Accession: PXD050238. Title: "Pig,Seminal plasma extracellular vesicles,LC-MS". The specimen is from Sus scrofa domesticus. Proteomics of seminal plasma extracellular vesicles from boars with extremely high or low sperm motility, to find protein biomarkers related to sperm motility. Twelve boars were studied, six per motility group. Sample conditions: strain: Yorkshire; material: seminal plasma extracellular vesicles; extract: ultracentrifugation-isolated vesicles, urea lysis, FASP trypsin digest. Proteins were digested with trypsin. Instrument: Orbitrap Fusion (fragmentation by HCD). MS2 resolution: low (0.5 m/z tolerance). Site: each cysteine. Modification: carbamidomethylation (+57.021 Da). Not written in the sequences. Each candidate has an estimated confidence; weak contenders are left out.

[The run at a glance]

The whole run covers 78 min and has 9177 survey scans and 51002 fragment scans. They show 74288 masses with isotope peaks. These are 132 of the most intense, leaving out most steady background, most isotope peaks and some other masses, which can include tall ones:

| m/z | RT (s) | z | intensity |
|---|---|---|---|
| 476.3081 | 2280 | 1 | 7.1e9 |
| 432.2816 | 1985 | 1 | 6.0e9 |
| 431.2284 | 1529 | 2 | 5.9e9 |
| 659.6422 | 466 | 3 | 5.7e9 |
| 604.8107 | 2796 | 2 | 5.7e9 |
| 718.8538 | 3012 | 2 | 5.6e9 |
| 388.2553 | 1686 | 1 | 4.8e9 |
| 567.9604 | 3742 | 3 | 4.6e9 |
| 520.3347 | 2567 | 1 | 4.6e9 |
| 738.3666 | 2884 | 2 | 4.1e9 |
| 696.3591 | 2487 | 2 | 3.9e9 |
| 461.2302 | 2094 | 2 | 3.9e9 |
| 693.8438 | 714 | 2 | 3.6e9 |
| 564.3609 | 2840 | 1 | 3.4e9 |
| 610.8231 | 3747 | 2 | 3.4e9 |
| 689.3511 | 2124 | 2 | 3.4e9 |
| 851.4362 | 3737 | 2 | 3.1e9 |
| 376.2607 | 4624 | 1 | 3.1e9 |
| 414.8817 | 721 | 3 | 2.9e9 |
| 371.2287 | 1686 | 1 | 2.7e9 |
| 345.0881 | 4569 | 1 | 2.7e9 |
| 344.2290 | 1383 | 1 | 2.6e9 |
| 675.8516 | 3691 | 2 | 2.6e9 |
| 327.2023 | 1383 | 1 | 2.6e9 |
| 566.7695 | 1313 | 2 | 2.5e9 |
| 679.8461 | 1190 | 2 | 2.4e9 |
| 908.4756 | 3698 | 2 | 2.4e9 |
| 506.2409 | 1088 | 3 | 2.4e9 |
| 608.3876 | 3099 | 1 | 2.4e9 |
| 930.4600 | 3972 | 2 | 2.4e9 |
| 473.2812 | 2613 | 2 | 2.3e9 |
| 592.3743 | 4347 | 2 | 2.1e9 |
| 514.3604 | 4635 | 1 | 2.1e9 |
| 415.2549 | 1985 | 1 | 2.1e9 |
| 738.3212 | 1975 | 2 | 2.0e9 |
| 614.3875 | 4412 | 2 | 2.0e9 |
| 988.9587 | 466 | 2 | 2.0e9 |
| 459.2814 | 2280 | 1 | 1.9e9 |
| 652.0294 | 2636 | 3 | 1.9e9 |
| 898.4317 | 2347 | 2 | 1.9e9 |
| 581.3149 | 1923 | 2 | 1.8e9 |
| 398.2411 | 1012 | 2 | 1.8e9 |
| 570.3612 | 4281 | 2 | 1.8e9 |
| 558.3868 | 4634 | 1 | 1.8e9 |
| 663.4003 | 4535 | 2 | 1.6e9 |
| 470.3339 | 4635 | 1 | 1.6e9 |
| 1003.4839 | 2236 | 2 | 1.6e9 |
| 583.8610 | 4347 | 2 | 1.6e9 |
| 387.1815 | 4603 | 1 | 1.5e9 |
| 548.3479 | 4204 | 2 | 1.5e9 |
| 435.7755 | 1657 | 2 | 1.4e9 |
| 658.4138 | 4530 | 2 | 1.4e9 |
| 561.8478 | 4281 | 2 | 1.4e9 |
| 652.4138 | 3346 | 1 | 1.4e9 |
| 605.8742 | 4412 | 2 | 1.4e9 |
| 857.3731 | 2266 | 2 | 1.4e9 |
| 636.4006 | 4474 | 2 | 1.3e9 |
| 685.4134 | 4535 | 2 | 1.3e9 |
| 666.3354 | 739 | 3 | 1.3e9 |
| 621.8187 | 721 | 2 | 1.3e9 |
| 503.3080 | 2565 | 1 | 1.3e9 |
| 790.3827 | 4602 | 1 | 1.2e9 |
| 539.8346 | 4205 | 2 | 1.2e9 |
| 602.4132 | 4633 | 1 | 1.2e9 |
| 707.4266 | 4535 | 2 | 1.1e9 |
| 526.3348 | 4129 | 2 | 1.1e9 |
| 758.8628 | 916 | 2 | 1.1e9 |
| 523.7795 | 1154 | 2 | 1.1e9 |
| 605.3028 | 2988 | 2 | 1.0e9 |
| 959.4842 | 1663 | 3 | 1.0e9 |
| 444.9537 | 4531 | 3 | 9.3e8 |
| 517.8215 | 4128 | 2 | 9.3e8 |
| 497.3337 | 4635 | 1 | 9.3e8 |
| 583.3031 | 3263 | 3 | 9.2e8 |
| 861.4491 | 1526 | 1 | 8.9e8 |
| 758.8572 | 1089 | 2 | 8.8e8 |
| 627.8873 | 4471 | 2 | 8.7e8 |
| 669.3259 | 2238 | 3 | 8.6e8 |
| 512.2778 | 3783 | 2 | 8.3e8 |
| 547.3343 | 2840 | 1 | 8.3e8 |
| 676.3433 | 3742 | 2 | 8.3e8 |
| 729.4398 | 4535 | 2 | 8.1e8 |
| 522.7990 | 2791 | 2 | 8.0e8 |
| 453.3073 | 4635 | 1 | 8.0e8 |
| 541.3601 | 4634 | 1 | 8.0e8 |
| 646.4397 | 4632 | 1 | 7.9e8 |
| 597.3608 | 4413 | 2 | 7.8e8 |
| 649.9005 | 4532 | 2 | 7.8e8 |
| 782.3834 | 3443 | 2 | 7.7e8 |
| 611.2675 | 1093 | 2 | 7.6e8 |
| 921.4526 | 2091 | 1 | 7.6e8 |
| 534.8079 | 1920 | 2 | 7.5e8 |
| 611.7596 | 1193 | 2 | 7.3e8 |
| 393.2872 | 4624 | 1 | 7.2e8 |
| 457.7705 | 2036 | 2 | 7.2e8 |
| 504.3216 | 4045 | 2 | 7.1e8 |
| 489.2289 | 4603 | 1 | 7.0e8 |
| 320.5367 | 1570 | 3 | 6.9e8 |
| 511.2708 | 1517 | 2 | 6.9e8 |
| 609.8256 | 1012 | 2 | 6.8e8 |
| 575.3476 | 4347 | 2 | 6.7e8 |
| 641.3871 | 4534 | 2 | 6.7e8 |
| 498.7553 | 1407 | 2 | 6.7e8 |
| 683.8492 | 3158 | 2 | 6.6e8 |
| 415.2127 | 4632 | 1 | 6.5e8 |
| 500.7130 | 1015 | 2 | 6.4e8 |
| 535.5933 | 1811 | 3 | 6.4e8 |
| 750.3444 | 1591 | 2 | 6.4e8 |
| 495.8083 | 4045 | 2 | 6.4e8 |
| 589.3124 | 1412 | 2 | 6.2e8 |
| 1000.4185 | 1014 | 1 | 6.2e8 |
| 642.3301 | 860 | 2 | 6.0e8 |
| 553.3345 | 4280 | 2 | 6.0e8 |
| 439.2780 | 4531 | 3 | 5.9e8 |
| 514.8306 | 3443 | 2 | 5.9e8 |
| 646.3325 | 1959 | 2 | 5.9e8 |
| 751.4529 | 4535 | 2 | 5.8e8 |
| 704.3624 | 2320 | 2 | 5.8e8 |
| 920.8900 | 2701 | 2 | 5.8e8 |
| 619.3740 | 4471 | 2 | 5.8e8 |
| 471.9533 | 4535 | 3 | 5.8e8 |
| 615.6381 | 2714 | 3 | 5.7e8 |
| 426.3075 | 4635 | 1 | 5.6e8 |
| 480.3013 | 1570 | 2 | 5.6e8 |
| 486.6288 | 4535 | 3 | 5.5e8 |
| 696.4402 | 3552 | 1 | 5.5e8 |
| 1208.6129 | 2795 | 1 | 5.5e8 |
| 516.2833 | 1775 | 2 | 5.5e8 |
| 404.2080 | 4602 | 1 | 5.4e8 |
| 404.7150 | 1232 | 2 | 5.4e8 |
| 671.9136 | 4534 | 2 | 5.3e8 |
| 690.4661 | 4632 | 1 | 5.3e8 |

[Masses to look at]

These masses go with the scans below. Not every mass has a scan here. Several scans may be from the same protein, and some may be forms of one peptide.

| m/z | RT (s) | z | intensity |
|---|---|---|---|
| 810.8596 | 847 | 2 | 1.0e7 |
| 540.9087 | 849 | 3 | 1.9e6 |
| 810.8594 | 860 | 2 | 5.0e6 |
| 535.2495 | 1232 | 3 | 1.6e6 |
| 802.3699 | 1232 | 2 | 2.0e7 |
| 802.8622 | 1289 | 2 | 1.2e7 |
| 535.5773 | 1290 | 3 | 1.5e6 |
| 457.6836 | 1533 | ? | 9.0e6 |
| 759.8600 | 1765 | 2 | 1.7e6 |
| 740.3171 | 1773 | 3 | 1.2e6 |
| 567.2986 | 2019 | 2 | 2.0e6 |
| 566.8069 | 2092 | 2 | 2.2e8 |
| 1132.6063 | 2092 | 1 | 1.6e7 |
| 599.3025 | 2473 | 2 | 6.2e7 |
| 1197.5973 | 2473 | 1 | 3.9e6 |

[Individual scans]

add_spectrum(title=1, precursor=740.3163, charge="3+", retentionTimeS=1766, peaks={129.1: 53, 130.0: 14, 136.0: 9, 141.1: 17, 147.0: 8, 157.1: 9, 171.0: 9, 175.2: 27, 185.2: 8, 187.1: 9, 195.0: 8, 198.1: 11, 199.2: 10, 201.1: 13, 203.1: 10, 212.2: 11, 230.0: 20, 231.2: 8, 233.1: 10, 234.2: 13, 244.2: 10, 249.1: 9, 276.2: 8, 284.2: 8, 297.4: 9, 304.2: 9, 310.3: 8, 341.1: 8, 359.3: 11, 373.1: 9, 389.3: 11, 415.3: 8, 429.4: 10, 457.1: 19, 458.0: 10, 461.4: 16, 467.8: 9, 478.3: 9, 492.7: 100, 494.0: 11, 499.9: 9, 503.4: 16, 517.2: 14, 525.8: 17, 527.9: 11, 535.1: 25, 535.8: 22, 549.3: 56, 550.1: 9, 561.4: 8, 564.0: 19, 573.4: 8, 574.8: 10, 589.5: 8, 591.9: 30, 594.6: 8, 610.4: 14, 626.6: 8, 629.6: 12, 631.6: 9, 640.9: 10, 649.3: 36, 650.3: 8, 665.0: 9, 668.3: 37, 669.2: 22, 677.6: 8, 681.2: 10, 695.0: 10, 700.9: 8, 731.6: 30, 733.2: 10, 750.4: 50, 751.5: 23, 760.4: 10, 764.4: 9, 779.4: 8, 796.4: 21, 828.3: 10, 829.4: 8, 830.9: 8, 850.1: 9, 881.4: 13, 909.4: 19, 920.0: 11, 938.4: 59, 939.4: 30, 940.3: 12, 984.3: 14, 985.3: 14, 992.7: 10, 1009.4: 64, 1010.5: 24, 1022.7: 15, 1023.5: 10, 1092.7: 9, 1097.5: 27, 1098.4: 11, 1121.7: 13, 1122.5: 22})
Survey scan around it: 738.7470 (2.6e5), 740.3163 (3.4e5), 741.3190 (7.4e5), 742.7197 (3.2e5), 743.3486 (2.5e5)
What it could be: {"GVMM(ox)HHCN(deam)LIAGMTGQCER": 0.50, "GVM(ox)MHHCN(deam)LIAGMTGQCER": 0.45}
Source protein: long-chain-fatty-acid--CoA ligase (ACSL4, A0A0B8RW50)
Fragment matches for the first candidate:
| m/z | ion |
|---|---|
| 492.7 | b8 2+ |
| 1009.4 | y9 |
| 938.4 | y8 |
| 549.3 | b9 2+ |
| 129.1 | a2 |
| 750.4 | y6 |
| 649.3 | y5 |
| 939.4 | y8 13C |
| 1097.5 | b9 |
| 175.2 | y1 |
| 1010.5 | y9 13C |
| 751.5 | y6 13C |
| 1122.5 | y10 |
| 984.3 | b8 |
| 881.4 | y7 |
| 1098.4 | b9 13C |
| 157.1 | b2 |
| 304.2 | y2 |
| 650.3 | y5 13C |

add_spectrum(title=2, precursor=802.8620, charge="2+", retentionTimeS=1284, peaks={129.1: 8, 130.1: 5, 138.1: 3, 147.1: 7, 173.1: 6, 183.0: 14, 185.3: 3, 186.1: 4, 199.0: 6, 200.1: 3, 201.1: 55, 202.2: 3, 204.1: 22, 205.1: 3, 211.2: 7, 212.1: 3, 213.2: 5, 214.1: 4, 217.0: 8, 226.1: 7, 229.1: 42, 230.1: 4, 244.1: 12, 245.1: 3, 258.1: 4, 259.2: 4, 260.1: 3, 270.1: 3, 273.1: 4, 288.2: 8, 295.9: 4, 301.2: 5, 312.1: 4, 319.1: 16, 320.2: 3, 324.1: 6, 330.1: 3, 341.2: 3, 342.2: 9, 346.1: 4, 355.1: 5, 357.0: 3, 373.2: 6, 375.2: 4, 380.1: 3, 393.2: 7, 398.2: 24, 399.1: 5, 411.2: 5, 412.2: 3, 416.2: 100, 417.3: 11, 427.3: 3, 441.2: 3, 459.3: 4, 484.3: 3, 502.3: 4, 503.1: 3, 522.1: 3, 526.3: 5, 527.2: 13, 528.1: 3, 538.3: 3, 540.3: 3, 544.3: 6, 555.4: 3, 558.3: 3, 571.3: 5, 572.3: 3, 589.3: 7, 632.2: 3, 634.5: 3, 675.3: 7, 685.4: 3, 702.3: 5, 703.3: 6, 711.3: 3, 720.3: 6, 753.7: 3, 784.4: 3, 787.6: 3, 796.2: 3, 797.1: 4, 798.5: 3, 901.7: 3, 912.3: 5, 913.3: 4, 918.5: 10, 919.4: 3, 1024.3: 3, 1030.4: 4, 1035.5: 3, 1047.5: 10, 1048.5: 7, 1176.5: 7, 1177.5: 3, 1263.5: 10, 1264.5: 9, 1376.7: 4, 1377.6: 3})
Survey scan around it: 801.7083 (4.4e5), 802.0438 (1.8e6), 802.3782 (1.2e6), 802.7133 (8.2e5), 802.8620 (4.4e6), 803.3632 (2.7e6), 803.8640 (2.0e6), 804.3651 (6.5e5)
What it could be: {"EVLSEENEMQPN(deam)GK": 0.99}
Source protein: long-chain-fatty-acid--CoA ligase (ACSL4, A0A0B8RW50)
Fragment matches:
| m/z | ion |
|---|---|
| 416.2 | y4 |
| 201.1 | a2 |
| 229.1 | b2 |
| 398.2 | y4-H2O |
| 204.1 | y2 |
| 319.1 | y3 |
| 527.2 | y5-NH3 |
| 417.3 | y4 13C |
| 918.5 | y8 |
| 1047.5 | y9 |
| 1263.5 | y11 |
| 1264.5 | y11 13C |
| 342.2 | b3 |
| 1176.5 | y10 |
| 147.1 | y1 |
| 1048.5 | y9 13C |
| 211.2 | b2-H2O |
| 675.3 | y6 |
| 324.1 | b3-H2O |
| 544.3 | y5 |
| 301.2 | y3-H2O |
| 411.2 | b4-H2O |
| 912.3 | b8-H2O |
| 526.3 | y5-H2O |
| 1376.7 | y12 |
| 186.1 | y2-H2O |
| 1030.4 | y9-NH3 |
| 540.3 | b5-H2O |
| 919.4 | y8 13C |
| 558.3 | b5 |
| 784.4 | b7-NH3 |
| 1377.6 | y12 13C |
| 528.1 | y5-NH3 13C |
| 1177.5 | y10 13C |

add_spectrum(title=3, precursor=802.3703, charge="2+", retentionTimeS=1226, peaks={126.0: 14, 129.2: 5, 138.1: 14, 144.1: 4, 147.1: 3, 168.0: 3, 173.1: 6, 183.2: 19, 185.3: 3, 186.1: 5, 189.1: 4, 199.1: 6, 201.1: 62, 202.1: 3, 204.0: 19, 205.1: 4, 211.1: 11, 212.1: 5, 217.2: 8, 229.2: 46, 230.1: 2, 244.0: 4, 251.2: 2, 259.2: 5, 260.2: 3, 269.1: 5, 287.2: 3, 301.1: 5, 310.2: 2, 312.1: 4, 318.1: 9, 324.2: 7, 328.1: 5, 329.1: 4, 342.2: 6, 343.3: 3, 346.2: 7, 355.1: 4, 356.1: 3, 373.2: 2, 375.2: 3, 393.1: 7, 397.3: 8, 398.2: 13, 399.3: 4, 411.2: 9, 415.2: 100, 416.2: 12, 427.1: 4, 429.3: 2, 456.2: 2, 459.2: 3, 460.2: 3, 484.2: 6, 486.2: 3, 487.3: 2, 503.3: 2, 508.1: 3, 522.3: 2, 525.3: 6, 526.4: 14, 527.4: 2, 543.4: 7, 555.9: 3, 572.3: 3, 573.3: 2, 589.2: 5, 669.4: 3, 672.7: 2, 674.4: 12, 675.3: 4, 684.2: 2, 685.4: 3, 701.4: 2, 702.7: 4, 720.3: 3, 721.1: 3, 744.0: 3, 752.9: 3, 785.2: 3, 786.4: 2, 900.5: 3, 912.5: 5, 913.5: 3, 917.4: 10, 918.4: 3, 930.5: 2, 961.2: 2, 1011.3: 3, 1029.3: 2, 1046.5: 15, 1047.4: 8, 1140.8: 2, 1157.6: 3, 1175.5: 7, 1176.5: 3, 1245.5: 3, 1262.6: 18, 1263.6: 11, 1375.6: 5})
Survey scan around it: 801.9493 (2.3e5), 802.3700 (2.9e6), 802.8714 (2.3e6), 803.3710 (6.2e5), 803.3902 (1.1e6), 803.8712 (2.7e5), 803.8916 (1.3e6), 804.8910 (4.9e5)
Against scan 2, this peptide measures about 0.98 Da lighter. The peaks in common include that scan's b2, b3, y1 and y2.
What it could be: {"EVLSEENEMQPNGK": 0.99}
Source protein: long-chain-fatty-acid--CoA ligase (ACSL4, A0A0B8RW50)
Fragment matches:
| m/z | ion |
|---|---|
| 415.2 | y4 |
| 201.1 | a2 |
| 229.2 | b2 |
| 204.0 | y2 |
| 1262.6 | y11 |
| 1046.5 | y9 |
| 526.4 | y5-NH3 |
| 398.2 | y4-NH3 |
| 416.2 | y4 13C |
| 674.4 | y6 |
| 211.1 | b2-H2O |
| 1263.6 | y11 13C |
| 917.4 | y8 |
| 318.1 | y3 |
| 411.2 | b4-H2O |
| 1047.4 | y9 13C |
| 397.3 | y4-H2O |
| 543.4 | y5 |
| 1175.5 | y10 |
| 324.2 | b3-H2O |
| 342.2 | b3 |
| 525.3 | y5-H2O |
| 1375.6 | y12 |
| 129.2 | y1-H2O |
| 675.3 | y6 13C |
| 399.3 | y4-NH3 13C |
| 147.1 | y1 |
| 918.4 | y8 13C |
| 669.4 | b6-H2O |
| 1157.6 | y10-H2O |
| 900.5 | y8-NH3 |
| 1176.5 | y10 13C |
| 930.5 | b8 |
| 429.3 | b4 |
| 527.4 | y5-NH3 13C |

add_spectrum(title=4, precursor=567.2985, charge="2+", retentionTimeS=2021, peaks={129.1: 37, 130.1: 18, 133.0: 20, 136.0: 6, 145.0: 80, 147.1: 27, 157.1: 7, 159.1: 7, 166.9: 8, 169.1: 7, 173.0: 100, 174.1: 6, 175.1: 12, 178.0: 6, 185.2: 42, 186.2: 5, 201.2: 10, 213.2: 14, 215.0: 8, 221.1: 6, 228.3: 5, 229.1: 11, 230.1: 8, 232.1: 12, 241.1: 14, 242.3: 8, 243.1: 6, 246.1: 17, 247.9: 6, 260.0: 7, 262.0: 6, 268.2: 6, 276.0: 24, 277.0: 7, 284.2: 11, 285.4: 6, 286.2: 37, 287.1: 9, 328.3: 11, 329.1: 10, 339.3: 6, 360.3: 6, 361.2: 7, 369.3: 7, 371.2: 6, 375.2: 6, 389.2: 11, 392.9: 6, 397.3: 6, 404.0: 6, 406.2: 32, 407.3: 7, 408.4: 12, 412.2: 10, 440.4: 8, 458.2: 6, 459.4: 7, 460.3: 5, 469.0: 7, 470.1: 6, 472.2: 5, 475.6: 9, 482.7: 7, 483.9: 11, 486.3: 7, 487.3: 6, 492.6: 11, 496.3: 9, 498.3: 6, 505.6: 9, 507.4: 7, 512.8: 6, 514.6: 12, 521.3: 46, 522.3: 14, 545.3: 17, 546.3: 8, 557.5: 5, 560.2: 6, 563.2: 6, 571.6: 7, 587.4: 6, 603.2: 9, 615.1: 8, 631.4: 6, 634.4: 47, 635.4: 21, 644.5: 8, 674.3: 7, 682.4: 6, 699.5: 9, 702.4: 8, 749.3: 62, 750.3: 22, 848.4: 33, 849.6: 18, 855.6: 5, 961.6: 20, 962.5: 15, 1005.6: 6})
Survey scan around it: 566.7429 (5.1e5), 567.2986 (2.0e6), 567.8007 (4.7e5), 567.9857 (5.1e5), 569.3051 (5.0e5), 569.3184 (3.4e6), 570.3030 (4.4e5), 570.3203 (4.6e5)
What it could be: {"TALVDIN(deam)CVK": 0.99}
Source protein: long-chain-fatty-acid--CoA ligase (ACSL4, A0A0B8RW50)
Fragment matches:
| m/z | ion |
|---|---|
| 173.0 | b2 |
| 145.0 | a2 |
| 749.3 | y6 |
| 634.4 | y5 |
| 521.3 | y4 |
| 286.2 | b3 |
| 129.1 | y1-H2O |
| 848.4 | y7 |
| 406.2 | y3 |
| 147.1 | y1 |
| 750.3 | y6 13C |
| 635.4 | y5 13C |
| 961.6 | y8 |
| 849.6 | y7 13C |
| 246.1 | y2 |
| 962.5 | y8 13C |
| 522.3 | y4 13C |
| 389.2 | y3-NH3 |
| 407.3 | y3 13C |
| 268.2 | b3-H2O |

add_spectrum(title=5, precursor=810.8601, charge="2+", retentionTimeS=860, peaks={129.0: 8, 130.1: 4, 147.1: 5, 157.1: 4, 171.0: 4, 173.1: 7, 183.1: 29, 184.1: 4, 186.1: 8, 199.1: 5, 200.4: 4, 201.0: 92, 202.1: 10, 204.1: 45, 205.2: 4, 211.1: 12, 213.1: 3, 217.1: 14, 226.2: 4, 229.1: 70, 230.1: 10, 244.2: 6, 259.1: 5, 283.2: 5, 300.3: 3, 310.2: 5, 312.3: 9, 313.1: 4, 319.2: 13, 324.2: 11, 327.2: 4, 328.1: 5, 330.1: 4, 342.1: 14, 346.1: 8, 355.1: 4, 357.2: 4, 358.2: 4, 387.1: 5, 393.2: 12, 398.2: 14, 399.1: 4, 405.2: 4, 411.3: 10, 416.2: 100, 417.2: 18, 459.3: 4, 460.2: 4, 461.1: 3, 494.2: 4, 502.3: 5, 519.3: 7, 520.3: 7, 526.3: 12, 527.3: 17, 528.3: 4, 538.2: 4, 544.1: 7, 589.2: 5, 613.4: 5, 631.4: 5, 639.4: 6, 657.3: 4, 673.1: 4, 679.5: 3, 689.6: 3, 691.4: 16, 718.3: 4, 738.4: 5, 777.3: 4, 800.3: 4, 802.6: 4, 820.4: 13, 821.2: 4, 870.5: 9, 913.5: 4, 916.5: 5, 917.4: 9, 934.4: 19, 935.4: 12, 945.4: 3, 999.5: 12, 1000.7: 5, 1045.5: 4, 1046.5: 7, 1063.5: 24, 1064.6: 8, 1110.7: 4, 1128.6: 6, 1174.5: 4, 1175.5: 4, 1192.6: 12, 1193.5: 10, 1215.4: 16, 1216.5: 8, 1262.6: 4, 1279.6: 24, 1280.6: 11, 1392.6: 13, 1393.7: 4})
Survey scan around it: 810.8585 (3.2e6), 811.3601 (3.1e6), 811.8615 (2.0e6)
Against scan 2, this peptide measures about 16.00 Da heavier. The peaks in common include scan 2's b2, b3, y1, y2, y3 and y4. Shifted by that mass: scan 2's y6 to 691.4, y8 to 934.4, y9 to 1063.5, y10 to 1192.6, y11 to 1279.6.
What it could be: {"EVLSEENEM(ox)QPN(deam)GK": 0.99}
Source protein: long-chain-fatty-acid--CoA ligase (ACSL4, A0A0B8RW50)
Fragment matches:
| m/z | ion |
|---|---|
| 416.2 | y4 |
| 201.0 | a2 |
| 229.1 | b2 |
| 204.1 | y2 |
| 1063.5 | y9 |
| 1279.6 | y11 |
| 934.4 | y8 |
| 417.2 | y4 13C |
| 527.3 | y5-NH3 |
| 691.4 | y6 |
| 342.1 | b3 |
| 398.2 | y4-H2O |
| 820.4 | y7 |
| 1392.6 | y12 |
| 319.2 | y3 |
| 935.4 | y8 13C |
| 211.1 | b2-H2O |
| 1192.6 | y10 |
| 526.3 | y5-H2O |
| 324.2 | b3-H2O |
| 1280.6 | y11 13C |
| 1193.5 | y10 13C |
| 411.3 | b4-H2O |
| 917.4 | y8-NH3 |
| 1064.6 | y9 13C |
| 186.1 | y2-H2O |
| 1046.5 | y9-NH3 |
| 147.1 | y1 |
| 916.5 | y8-H2O |
| 1262.6 | y11-NH3 |
| 1393.7 | y12 13C |
| 1045.5 | y9-H2O |
| 1175.5 | y10-NH3 |
| 1174.5 | y10-H2O |
| 821.2 | y7 13C |
| 913.5 | b8-NH3 |
| 528.3 | y5-NH3 13C |

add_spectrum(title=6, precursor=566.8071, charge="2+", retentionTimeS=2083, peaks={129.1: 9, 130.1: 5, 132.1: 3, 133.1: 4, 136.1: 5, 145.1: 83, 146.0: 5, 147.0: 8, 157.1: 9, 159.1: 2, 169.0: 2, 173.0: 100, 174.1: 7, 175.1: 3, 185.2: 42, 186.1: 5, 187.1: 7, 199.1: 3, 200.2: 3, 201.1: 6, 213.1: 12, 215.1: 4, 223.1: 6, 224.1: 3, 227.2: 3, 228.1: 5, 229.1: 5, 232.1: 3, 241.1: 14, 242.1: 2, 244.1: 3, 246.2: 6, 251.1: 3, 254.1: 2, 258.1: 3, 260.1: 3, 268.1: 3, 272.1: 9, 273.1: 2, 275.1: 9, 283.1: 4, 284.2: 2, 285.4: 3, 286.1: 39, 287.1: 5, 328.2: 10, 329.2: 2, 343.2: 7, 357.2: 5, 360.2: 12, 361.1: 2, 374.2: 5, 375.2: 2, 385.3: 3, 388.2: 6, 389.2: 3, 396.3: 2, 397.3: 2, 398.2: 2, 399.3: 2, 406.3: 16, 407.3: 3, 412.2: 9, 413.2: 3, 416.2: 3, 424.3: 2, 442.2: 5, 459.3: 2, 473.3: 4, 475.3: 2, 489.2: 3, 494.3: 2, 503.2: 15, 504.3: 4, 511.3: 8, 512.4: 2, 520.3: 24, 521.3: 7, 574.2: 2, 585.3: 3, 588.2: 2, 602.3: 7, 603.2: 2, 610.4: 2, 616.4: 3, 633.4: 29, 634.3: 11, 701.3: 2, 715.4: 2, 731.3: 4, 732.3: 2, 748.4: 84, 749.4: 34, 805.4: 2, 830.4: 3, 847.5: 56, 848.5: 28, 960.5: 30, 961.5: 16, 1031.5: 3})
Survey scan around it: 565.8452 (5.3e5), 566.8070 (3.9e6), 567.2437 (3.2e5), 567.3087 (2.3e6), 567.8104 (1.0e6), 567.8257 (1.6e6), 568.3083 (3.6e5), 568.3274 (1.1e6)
Compared with scan 4, the neutral mass is about 0.98 Da lighter. Shared peaks include that scan's b2, b3, y1, y2 and y3.
What it could be: {"TALVDINCVK": 0.99}
Source protein: long-chain-fatty-acid--CoA ligase (ACSL4, A0A0B8RW50)
Fragment matches:
| m/z | ion |
|---|---|
| 173.0 | b2 |
| 748.4 | y6 |
| 145.1 | a2 |
| 847.5 | y7 |
| 286.1 | b3 |
| 749.4 | y6 13C |
| 960.5 | y8 |
| 633.4 | y5 |
| 848.5 | y7 13C |
| 520.3 | y4 |
| 406.3 | y3 |
| 961.5 | y8 13C |
| 503.2 | y4-NH3 |
| 634.3 | y5 13C |
| 129.1 | y1-H2O |
| 147.0 | y1 |
| 521.3 | y4 13C |
| 388.2 | y3-H2O |
| 246.2 | y2 |
| 357.2 | a4 |
| 228.1 | y2-H2O |
| 731.3 | y6-NH3 |
| 504.3 | y4-NH3 13C |
| 268.1 | b3-H2O |
| 385.3 | b4 |
| 407.3 | y3 13C |
| 1031.5 | y9 |
| 732.3 | y6-NH3 13C |

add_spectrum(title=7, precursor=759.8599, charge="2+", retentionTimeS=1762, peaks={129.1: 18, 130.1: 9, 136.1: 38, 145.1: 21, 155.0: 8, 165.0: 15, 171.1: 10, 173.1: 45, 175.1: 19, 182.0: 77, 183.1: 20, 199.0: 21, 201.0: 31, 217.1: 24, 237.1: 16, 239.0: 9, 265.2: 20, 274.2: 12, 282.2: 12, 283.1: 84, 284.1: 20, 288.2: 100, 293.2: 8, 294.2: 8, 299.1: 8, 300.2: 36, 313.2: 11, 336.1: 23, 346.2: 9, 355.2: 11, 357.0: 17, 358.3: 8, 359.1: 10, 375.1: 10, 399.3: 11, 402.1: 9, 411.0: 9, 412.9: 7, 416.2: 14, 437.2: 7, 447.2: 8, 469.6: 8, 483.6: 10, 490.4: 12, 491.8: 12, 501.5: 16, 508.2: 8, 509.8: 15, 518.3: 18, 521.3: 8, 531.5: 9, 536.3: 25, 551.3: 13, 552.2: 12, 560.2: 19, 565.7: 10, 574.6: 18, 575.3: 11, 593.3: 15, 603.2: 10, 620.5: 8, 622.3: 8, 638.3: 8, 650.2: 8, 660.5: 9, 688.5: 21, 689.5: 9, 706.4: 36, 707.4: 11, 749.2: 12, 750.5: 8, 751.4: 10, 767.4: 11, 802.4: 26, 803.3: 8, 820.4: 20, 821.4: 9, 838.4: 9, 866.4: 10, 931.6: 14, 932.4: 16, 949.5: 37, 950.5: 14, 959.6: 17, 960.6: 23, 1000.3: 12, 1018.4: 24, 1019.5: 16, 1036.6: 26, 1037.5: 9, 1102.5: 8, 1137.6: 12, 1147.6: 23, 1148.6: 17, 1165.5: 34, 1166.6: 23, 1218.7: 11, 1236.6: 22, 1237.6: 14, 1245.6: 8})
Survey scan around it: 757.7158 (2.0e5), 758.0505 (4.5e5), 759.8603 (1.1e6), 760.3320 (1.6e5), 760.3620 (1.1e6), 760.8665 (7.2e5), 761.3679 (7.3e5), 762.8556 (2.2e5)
What it could be: {"EAVVHGLNESEATY": 0.99}
Source protein: long-chain-fatty-acid--CoA ligase (ACSL4, A0A0B8RW50)
Fragment matches:
| m/z | ion |
|---|---|
| 283.1 | y2 |
| 182.0 | y1 |
| 173.1 | a2 |
| 136.1 | Imm-Y |
| 949.5 | b9 |
| 300.2 | b3 |
| 706.4 | b7 |
| 1165.5 | b11 |
| 201.0 | b2 |
| 1036.6 | b10 |
| 802.4 | b8-H2O |
| 536.3 | b5 |
| 336.1 | y3-H2O |
| 1166.6 | b11 13C |
| 1236.6 | b12 |
| 820.4 | b8 |
| 265.2 | y2-H2O |
| 518.3 | b5-H2O |
| 593.3 | b6 |
| 931.6 | b9-H2O |
| 1237.6 | b12 13C |
| 950.5 | b9 13C |
| 282.2 | b3-H2O |
| 707.4 | b7 13C |
| 575.3 | b6-H2O |
| 1218.7 | b12-H2O |
| 399.3 | b4 |
| 821.4 | b8 13C |
| 1037.5 | b10 13C |
| 1102.5 | y10-H2O |
| 803.3 | b8-H2O 13C |

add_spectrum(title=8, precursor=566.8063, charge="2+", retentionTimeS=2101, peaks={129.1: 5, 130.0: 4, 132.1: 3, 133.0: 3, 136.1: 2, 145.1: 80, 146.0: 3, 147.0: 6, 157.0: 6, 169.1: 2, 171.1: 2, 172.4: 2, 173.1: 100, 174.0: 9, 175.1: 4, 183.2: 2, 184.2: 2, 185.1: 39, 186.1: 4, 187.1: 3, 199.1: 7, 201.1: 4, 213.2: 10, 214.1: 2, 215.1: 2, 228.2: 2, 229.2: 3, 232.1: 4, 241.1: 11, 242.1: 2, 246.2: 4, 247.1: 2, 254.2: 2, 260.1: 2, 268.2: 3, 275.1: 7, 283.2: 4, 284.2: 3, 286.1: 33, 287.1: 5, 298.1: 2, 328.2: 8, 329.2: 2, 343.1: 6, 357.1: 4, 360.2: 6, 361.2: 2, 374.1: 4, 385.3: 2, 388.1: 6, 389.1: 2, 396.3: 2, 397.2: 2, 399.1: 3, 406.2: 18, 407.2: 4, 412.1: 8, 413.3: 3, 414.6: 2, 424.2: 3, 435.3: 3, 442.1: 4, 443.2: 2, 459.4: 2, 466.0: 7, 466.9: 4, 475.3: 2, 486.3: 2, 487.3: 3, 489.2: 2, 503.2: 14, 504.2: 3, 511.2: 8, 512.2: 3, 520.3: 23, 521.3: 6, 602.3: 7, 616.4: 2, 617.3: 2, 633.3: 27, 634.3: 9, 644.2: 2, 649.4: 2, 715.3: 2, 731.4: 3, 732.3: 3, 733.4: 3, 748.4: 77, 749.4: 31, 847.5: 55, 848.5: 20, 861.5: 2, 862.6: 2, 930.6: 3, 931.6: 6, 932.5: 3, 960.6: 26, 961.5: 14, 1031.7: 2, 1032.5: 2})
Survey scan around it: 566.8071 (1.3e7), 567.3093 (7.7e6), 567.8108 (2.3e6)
The same precursor as scan 6 and at about the same time. Recurring here: that scan's y2, y3, y4, y5, y6, y7, y8 and y9.
What it could be: {"TALVDINCVK": 0.99}
Source protein: long-chain-fatty-acid--CoA ligase (ACSL4, A0A0B8RW50)
Fragment matches:
| m/z | ion |
|---|---|
| 173.1 | b2 |
| 145.1 | a2 |
| 748.4 | y6 |
| 847.5 | y7 |
| 286.1 | b3 |
| 749.4 | y6 13C |
| 633.3 | y5 |
| 960.6 | y8 |
| 520.3 | y4 |
| 848.5 | y7 13C |
| 406.2 | y3 |
| 961.5 | y8 13C |
| 503.2 | y4-NH3 |
| 634.3 | y5 13C |
| 147.0 | y1 |
| 521.3 | y4 13C |
| 129.1 | y1-H2O |
| 246.2 | y2 |
| 407.2 | y3 13C |
| 504.2 | y4-NH3 13C |
| 731.4 | y6-NH3 |
| 229.2 | y2-NH3 |
| 268.2 | b3-H2O |
| 228.2 | y2-H2O |
| 1031.7 | y9 |
| 385.3 | b4 |
| 1032.5 | y9 13C |

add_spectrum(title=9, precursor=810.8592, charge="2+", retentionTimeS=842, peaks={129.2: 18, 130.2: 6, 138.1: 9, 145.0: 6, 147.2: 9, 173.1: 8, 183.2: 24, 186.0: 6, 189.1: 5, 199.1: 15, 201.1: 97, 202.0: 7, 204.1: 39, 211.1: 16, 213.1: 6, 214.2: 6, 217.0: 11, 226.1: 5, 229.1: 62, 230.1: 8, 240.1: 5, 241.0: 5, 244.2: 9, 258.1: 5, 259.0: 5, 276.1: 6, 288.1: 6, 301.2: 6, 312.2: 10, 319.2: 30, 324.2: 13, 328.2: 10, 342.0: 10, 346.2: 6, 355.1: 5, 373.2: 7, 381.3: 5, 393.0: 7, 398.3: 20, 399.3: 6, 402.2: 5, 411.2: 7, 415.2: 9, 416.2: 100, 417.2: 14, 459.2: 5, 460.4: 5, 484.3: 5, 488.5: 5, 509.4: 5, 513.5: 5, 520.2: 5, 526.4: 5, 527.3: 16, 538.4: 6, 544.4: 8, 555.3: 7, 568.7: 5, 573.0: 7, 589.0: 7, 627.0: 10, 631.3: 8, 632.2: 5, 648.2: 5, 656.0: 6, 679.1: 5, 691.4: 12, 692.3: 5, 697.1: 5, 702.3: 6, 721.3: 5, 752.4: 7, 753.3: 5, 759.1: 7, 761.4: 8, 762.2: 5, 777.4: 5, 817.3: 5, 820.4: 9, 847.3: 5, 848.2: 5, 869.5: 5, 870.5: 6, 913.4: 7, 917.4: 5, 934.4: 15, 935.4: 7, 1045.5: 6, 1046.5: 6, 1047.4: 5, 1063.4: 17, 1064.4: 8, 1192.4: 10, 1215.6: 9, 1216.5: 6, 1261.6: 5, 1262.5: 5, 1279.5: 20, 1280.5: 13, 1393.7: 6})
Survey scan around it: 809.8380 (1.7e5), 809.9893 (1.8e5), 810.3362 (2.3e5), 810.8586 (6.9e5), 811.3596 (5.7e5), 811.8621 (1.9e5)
Same precursor as scan 5 and at about the same time. Recurring here: that scan's y3, y4, y6, y7, y8, y9, y10 and y11.
What it could be: {"EVLSEENEM(ox)QPN(deam)GK": 0.99}
Source protein: long-chain-fatty-acid--CoA ligase (ACSL4, A0A0B8RW50)
Fragment matches:
| m/z | ion |
|---|---|
| 416.2 | y4 |
| 201.1 | a2 |
| 229.1 | b2 |
| 204.1 | y2 |
| 319.2 | y3 |
| 1279.5 | y11 |
| 129.2 | y1-H2O |
| 1063.4 | y9 |
| 211.1 | b2-H2O |
| 527.3 | y5-NH3 |
| 934.4 | y8 |
| 417.2 | y4 13C |
| 1280.5 | y11 13C |
| 324.2 | b3-H2O |
| 691.4 | y6 |
| 1192.4 | y10 |
| 147.2 | y1 |
| 820.4 | y7 |
| 1064.4 | y9 13C |
| 544.4 | y5 |
| 935.4 | y8 13C |
| 913.4 | b8-NH3 |
| 301.2 | y3-H2O |
| 1045.5 | y9-H2O |
| 692.3 | y6 13C |
| 1262.5 | y11-NH3 |
| 917.4 | y8-NH3 |

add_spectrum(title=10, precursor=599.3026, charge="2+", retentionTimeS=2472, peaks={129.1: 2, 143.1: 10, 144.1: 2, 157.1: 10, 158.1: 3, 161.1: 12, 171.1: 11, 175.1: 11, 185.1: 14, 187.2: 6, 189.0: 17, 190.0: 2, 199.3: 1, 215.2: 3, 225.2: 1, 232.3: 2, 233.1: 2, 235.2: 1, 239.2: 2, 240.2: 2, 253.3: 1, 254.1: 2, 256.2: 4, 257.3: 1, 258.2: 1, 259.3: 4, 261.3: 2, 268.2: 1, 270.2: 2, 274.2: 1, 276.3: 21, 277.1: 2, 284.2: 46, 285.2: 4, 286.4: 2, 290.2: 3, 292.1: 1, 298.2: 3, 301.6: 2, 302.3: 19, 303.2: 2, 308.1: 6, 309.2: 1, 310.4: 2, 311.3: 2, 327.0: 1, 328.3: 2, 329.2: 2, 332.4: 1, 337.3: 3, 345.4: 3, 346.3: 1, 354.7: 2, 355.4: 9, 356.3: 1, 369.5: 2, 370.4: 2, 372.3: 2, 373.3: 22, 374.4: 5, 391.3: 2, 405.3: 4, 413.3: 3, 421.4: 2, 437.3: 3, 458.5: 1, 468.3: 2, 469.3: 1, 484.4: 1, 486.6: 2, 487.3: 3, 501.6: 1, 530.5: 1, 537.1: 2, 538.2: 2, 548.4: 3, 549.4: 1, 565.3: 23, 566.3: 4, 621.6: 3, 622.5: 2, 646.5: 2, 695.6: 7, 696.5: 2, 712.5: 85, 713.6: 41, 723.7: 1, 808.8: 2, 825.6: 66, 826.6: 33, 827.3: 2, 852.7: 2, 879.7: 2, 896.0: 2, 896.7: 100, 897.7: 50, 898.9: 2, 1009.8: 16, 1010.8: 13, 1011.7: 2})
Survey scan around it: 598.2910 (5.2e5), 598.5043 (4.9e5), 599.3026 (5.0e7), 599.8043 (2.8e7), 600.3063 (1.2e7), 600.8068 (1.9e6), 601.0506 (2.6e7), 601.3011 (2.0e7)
What it could be: {"STIAIFCETR": 0.99}
Source protein: long-chain-fatty-acid--CoA ligase (ACSL4, A0A0B8RW50)
Fragment matches:
| m/z | ion |
|---|---|
| 896.7 | y7 |
| 712.5 | y5 |
| 825.6 | y6 |
| 897.7 | y7 13C |
| 284.2 | b3-H2O |
| 713.6 | y5 13C |
| 826.6 | y6 13C |
| 565.3 | y4 |
| 373.3 | b4 |
| 276.3 | y2 |
| 302.3 | b3 |
| 189.0 | b2 |
| 1009.8 | y8 |
| 1010.8 | y8 13C |
| 161.1 | a2 |
| 171.1 | b2-H2O |
| 175.1 | y1 |
| 157.1 | y1-H2O |
| 355.4 | b4-H2O |
| 374.4 | b4 13C |
| 405.3 | y3 |
| 259.3 | y2-NH3 |
| 566.3 | y4 13C |
| 548.4 | y4-NH3 |
| 413.3 | y6 2+ |
| 345.4 | a4 |
| 356.3 | b4-H2O 13C |
| 549.4 | y4-NH3 13C |

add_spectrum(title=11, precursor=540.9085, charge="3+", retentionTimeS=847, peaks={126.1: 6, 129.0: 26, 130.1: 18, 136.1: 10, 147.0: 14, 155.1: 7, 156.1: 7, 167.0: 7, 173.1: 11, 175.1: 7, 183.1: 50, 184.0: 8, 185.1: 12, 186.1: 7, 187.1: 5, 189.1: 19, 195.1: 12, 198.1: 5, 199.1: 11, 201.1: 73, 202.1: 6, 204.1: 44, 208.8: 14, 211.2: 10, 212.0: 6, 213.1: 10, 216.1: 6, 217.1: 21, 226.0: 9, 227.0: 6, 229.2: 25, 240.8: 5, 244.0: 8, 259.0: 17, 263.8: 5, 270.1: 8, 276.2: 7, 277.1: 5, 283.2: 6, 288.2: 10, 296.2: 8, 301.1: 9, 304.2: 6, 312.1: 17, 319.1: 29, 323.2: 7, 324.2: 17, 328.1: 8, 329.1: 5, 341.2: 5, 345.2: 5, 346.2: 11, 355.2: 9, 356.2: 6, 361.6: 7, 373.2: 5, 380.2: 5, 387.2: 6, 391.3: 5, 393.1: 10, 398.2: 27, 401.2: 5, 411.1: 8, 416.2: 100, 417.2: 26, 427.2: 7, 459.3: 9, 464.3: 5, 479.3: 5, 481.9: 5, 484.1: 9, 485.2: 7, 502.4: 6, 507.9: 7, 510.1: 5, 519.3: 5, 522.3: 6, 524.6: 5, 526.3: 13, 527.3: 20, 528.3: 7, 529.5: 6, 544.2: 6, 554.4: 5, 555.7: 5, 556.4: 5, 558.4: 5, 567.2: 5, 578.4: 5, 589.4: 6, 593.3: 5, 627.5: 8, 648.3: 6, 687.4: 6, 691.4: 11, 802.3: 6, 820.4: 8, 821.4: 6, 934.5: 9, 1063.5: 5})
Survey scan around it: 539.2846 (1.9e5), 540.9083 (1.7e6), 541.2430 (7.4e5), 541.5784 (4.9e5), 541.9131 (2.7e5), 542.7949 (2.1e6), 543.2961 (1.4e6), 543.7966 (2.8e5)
Same neutral mass as scan 9, at another charge and at about the same time. Recurring here: that scan's y2, y3, y4, y5, y6, y7, y8 and y9.
What it could be: {"EVLSEENEM(ox)QPN(deam)GK": 0.99}
Source protein: long-chain-fatty-acid--CoA ligase (ACSL4, A0A0B8RW50)
Fragment matches:
| m/z | ion |
|---|---|
| 416.2 | y4 |
| 201.1 | a2 |
| 204.1 | y2 |
| 319.1 | y3 |
| 398.2 | y4-H2O |
| 129.0 | y1-H2O |
| 417.2 | y4 13C |
| 229.2 | b2 |
| 527.3 | y5-NH3 |
| 324.2 | b3-H2O |
| 147.0 | y1 |
| 208.8 | y4 2+ |
| 526.3 | y5-H2O |
| 691.4 | y6 |
| 346.2 | y6 2+ |
| 211.2 | b2-H2O |
| 301.1 | y3-H2O |
| 934.5 | y8 |
| 820.4 | y7 |
| 528.3 | y5-NH3 13C |
| 544.2 | y5 |
| 687.4 | b6 |
| 1063.5 | y9 |
| 558.4 | b5 |

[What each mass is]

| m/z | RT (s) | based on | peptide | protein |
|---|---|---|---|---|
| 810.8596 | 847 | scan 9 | EVLSEENEM(ox)QPN(deam)GK | ACSL4 |
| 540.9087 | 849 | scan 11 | EVLSEENEM(ox)QPN(deam)GK | ACSL4 |
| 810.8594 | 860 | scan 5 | EVLSEENEM(ox)QPN(deam)GK | ACSL4 |
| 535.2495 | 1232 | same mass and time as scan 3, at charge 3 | EVLSEENEMQPNGK | ACSL4 |
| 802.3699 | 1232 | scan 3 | EVLSEENEMQPNGK | ACSL4 |
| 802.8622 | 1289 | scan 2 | EVLSEENEMQPN(deam)GK | ACSL4 |
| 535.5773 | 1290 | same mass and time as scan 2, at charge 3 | EVLSEENEMQPN(deam)GK | ACSL4 |
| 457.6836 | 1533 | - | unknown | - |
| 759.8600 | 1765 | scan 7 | EAVVHGLNESEATY | ACSL4 |
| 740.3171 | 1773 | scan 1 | GVMM(ox)HHCN(deam)LIAGMTGQCER (site uncertain) | ACSL4 |
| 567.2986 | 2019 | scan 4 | TALVDIN(deam)CVK | ACSL4 |
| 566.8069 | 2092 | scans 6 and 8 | TALVDINCVK | ACSL4 |
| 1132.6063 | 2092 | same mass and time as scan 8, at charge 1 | TALVDINCVK | ACSL4 |
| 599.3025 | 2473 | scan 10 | STIAIFCETR | ACSL4 |
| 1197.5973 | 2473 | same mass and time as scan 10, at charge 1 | STIAIFCETR | ACSL4 |

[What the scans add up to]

- Scans 1, 2, 3, 4, 5, 6, 7, 8, 9, 10 and 11: 5 peptides of long-chain-fatty-acid--CoA ligase (ACSL4, A0A0B8RW50). These scans cover residues 59-72, 110-119, 146-159, 173-182 and 246-264 of its 670 residues.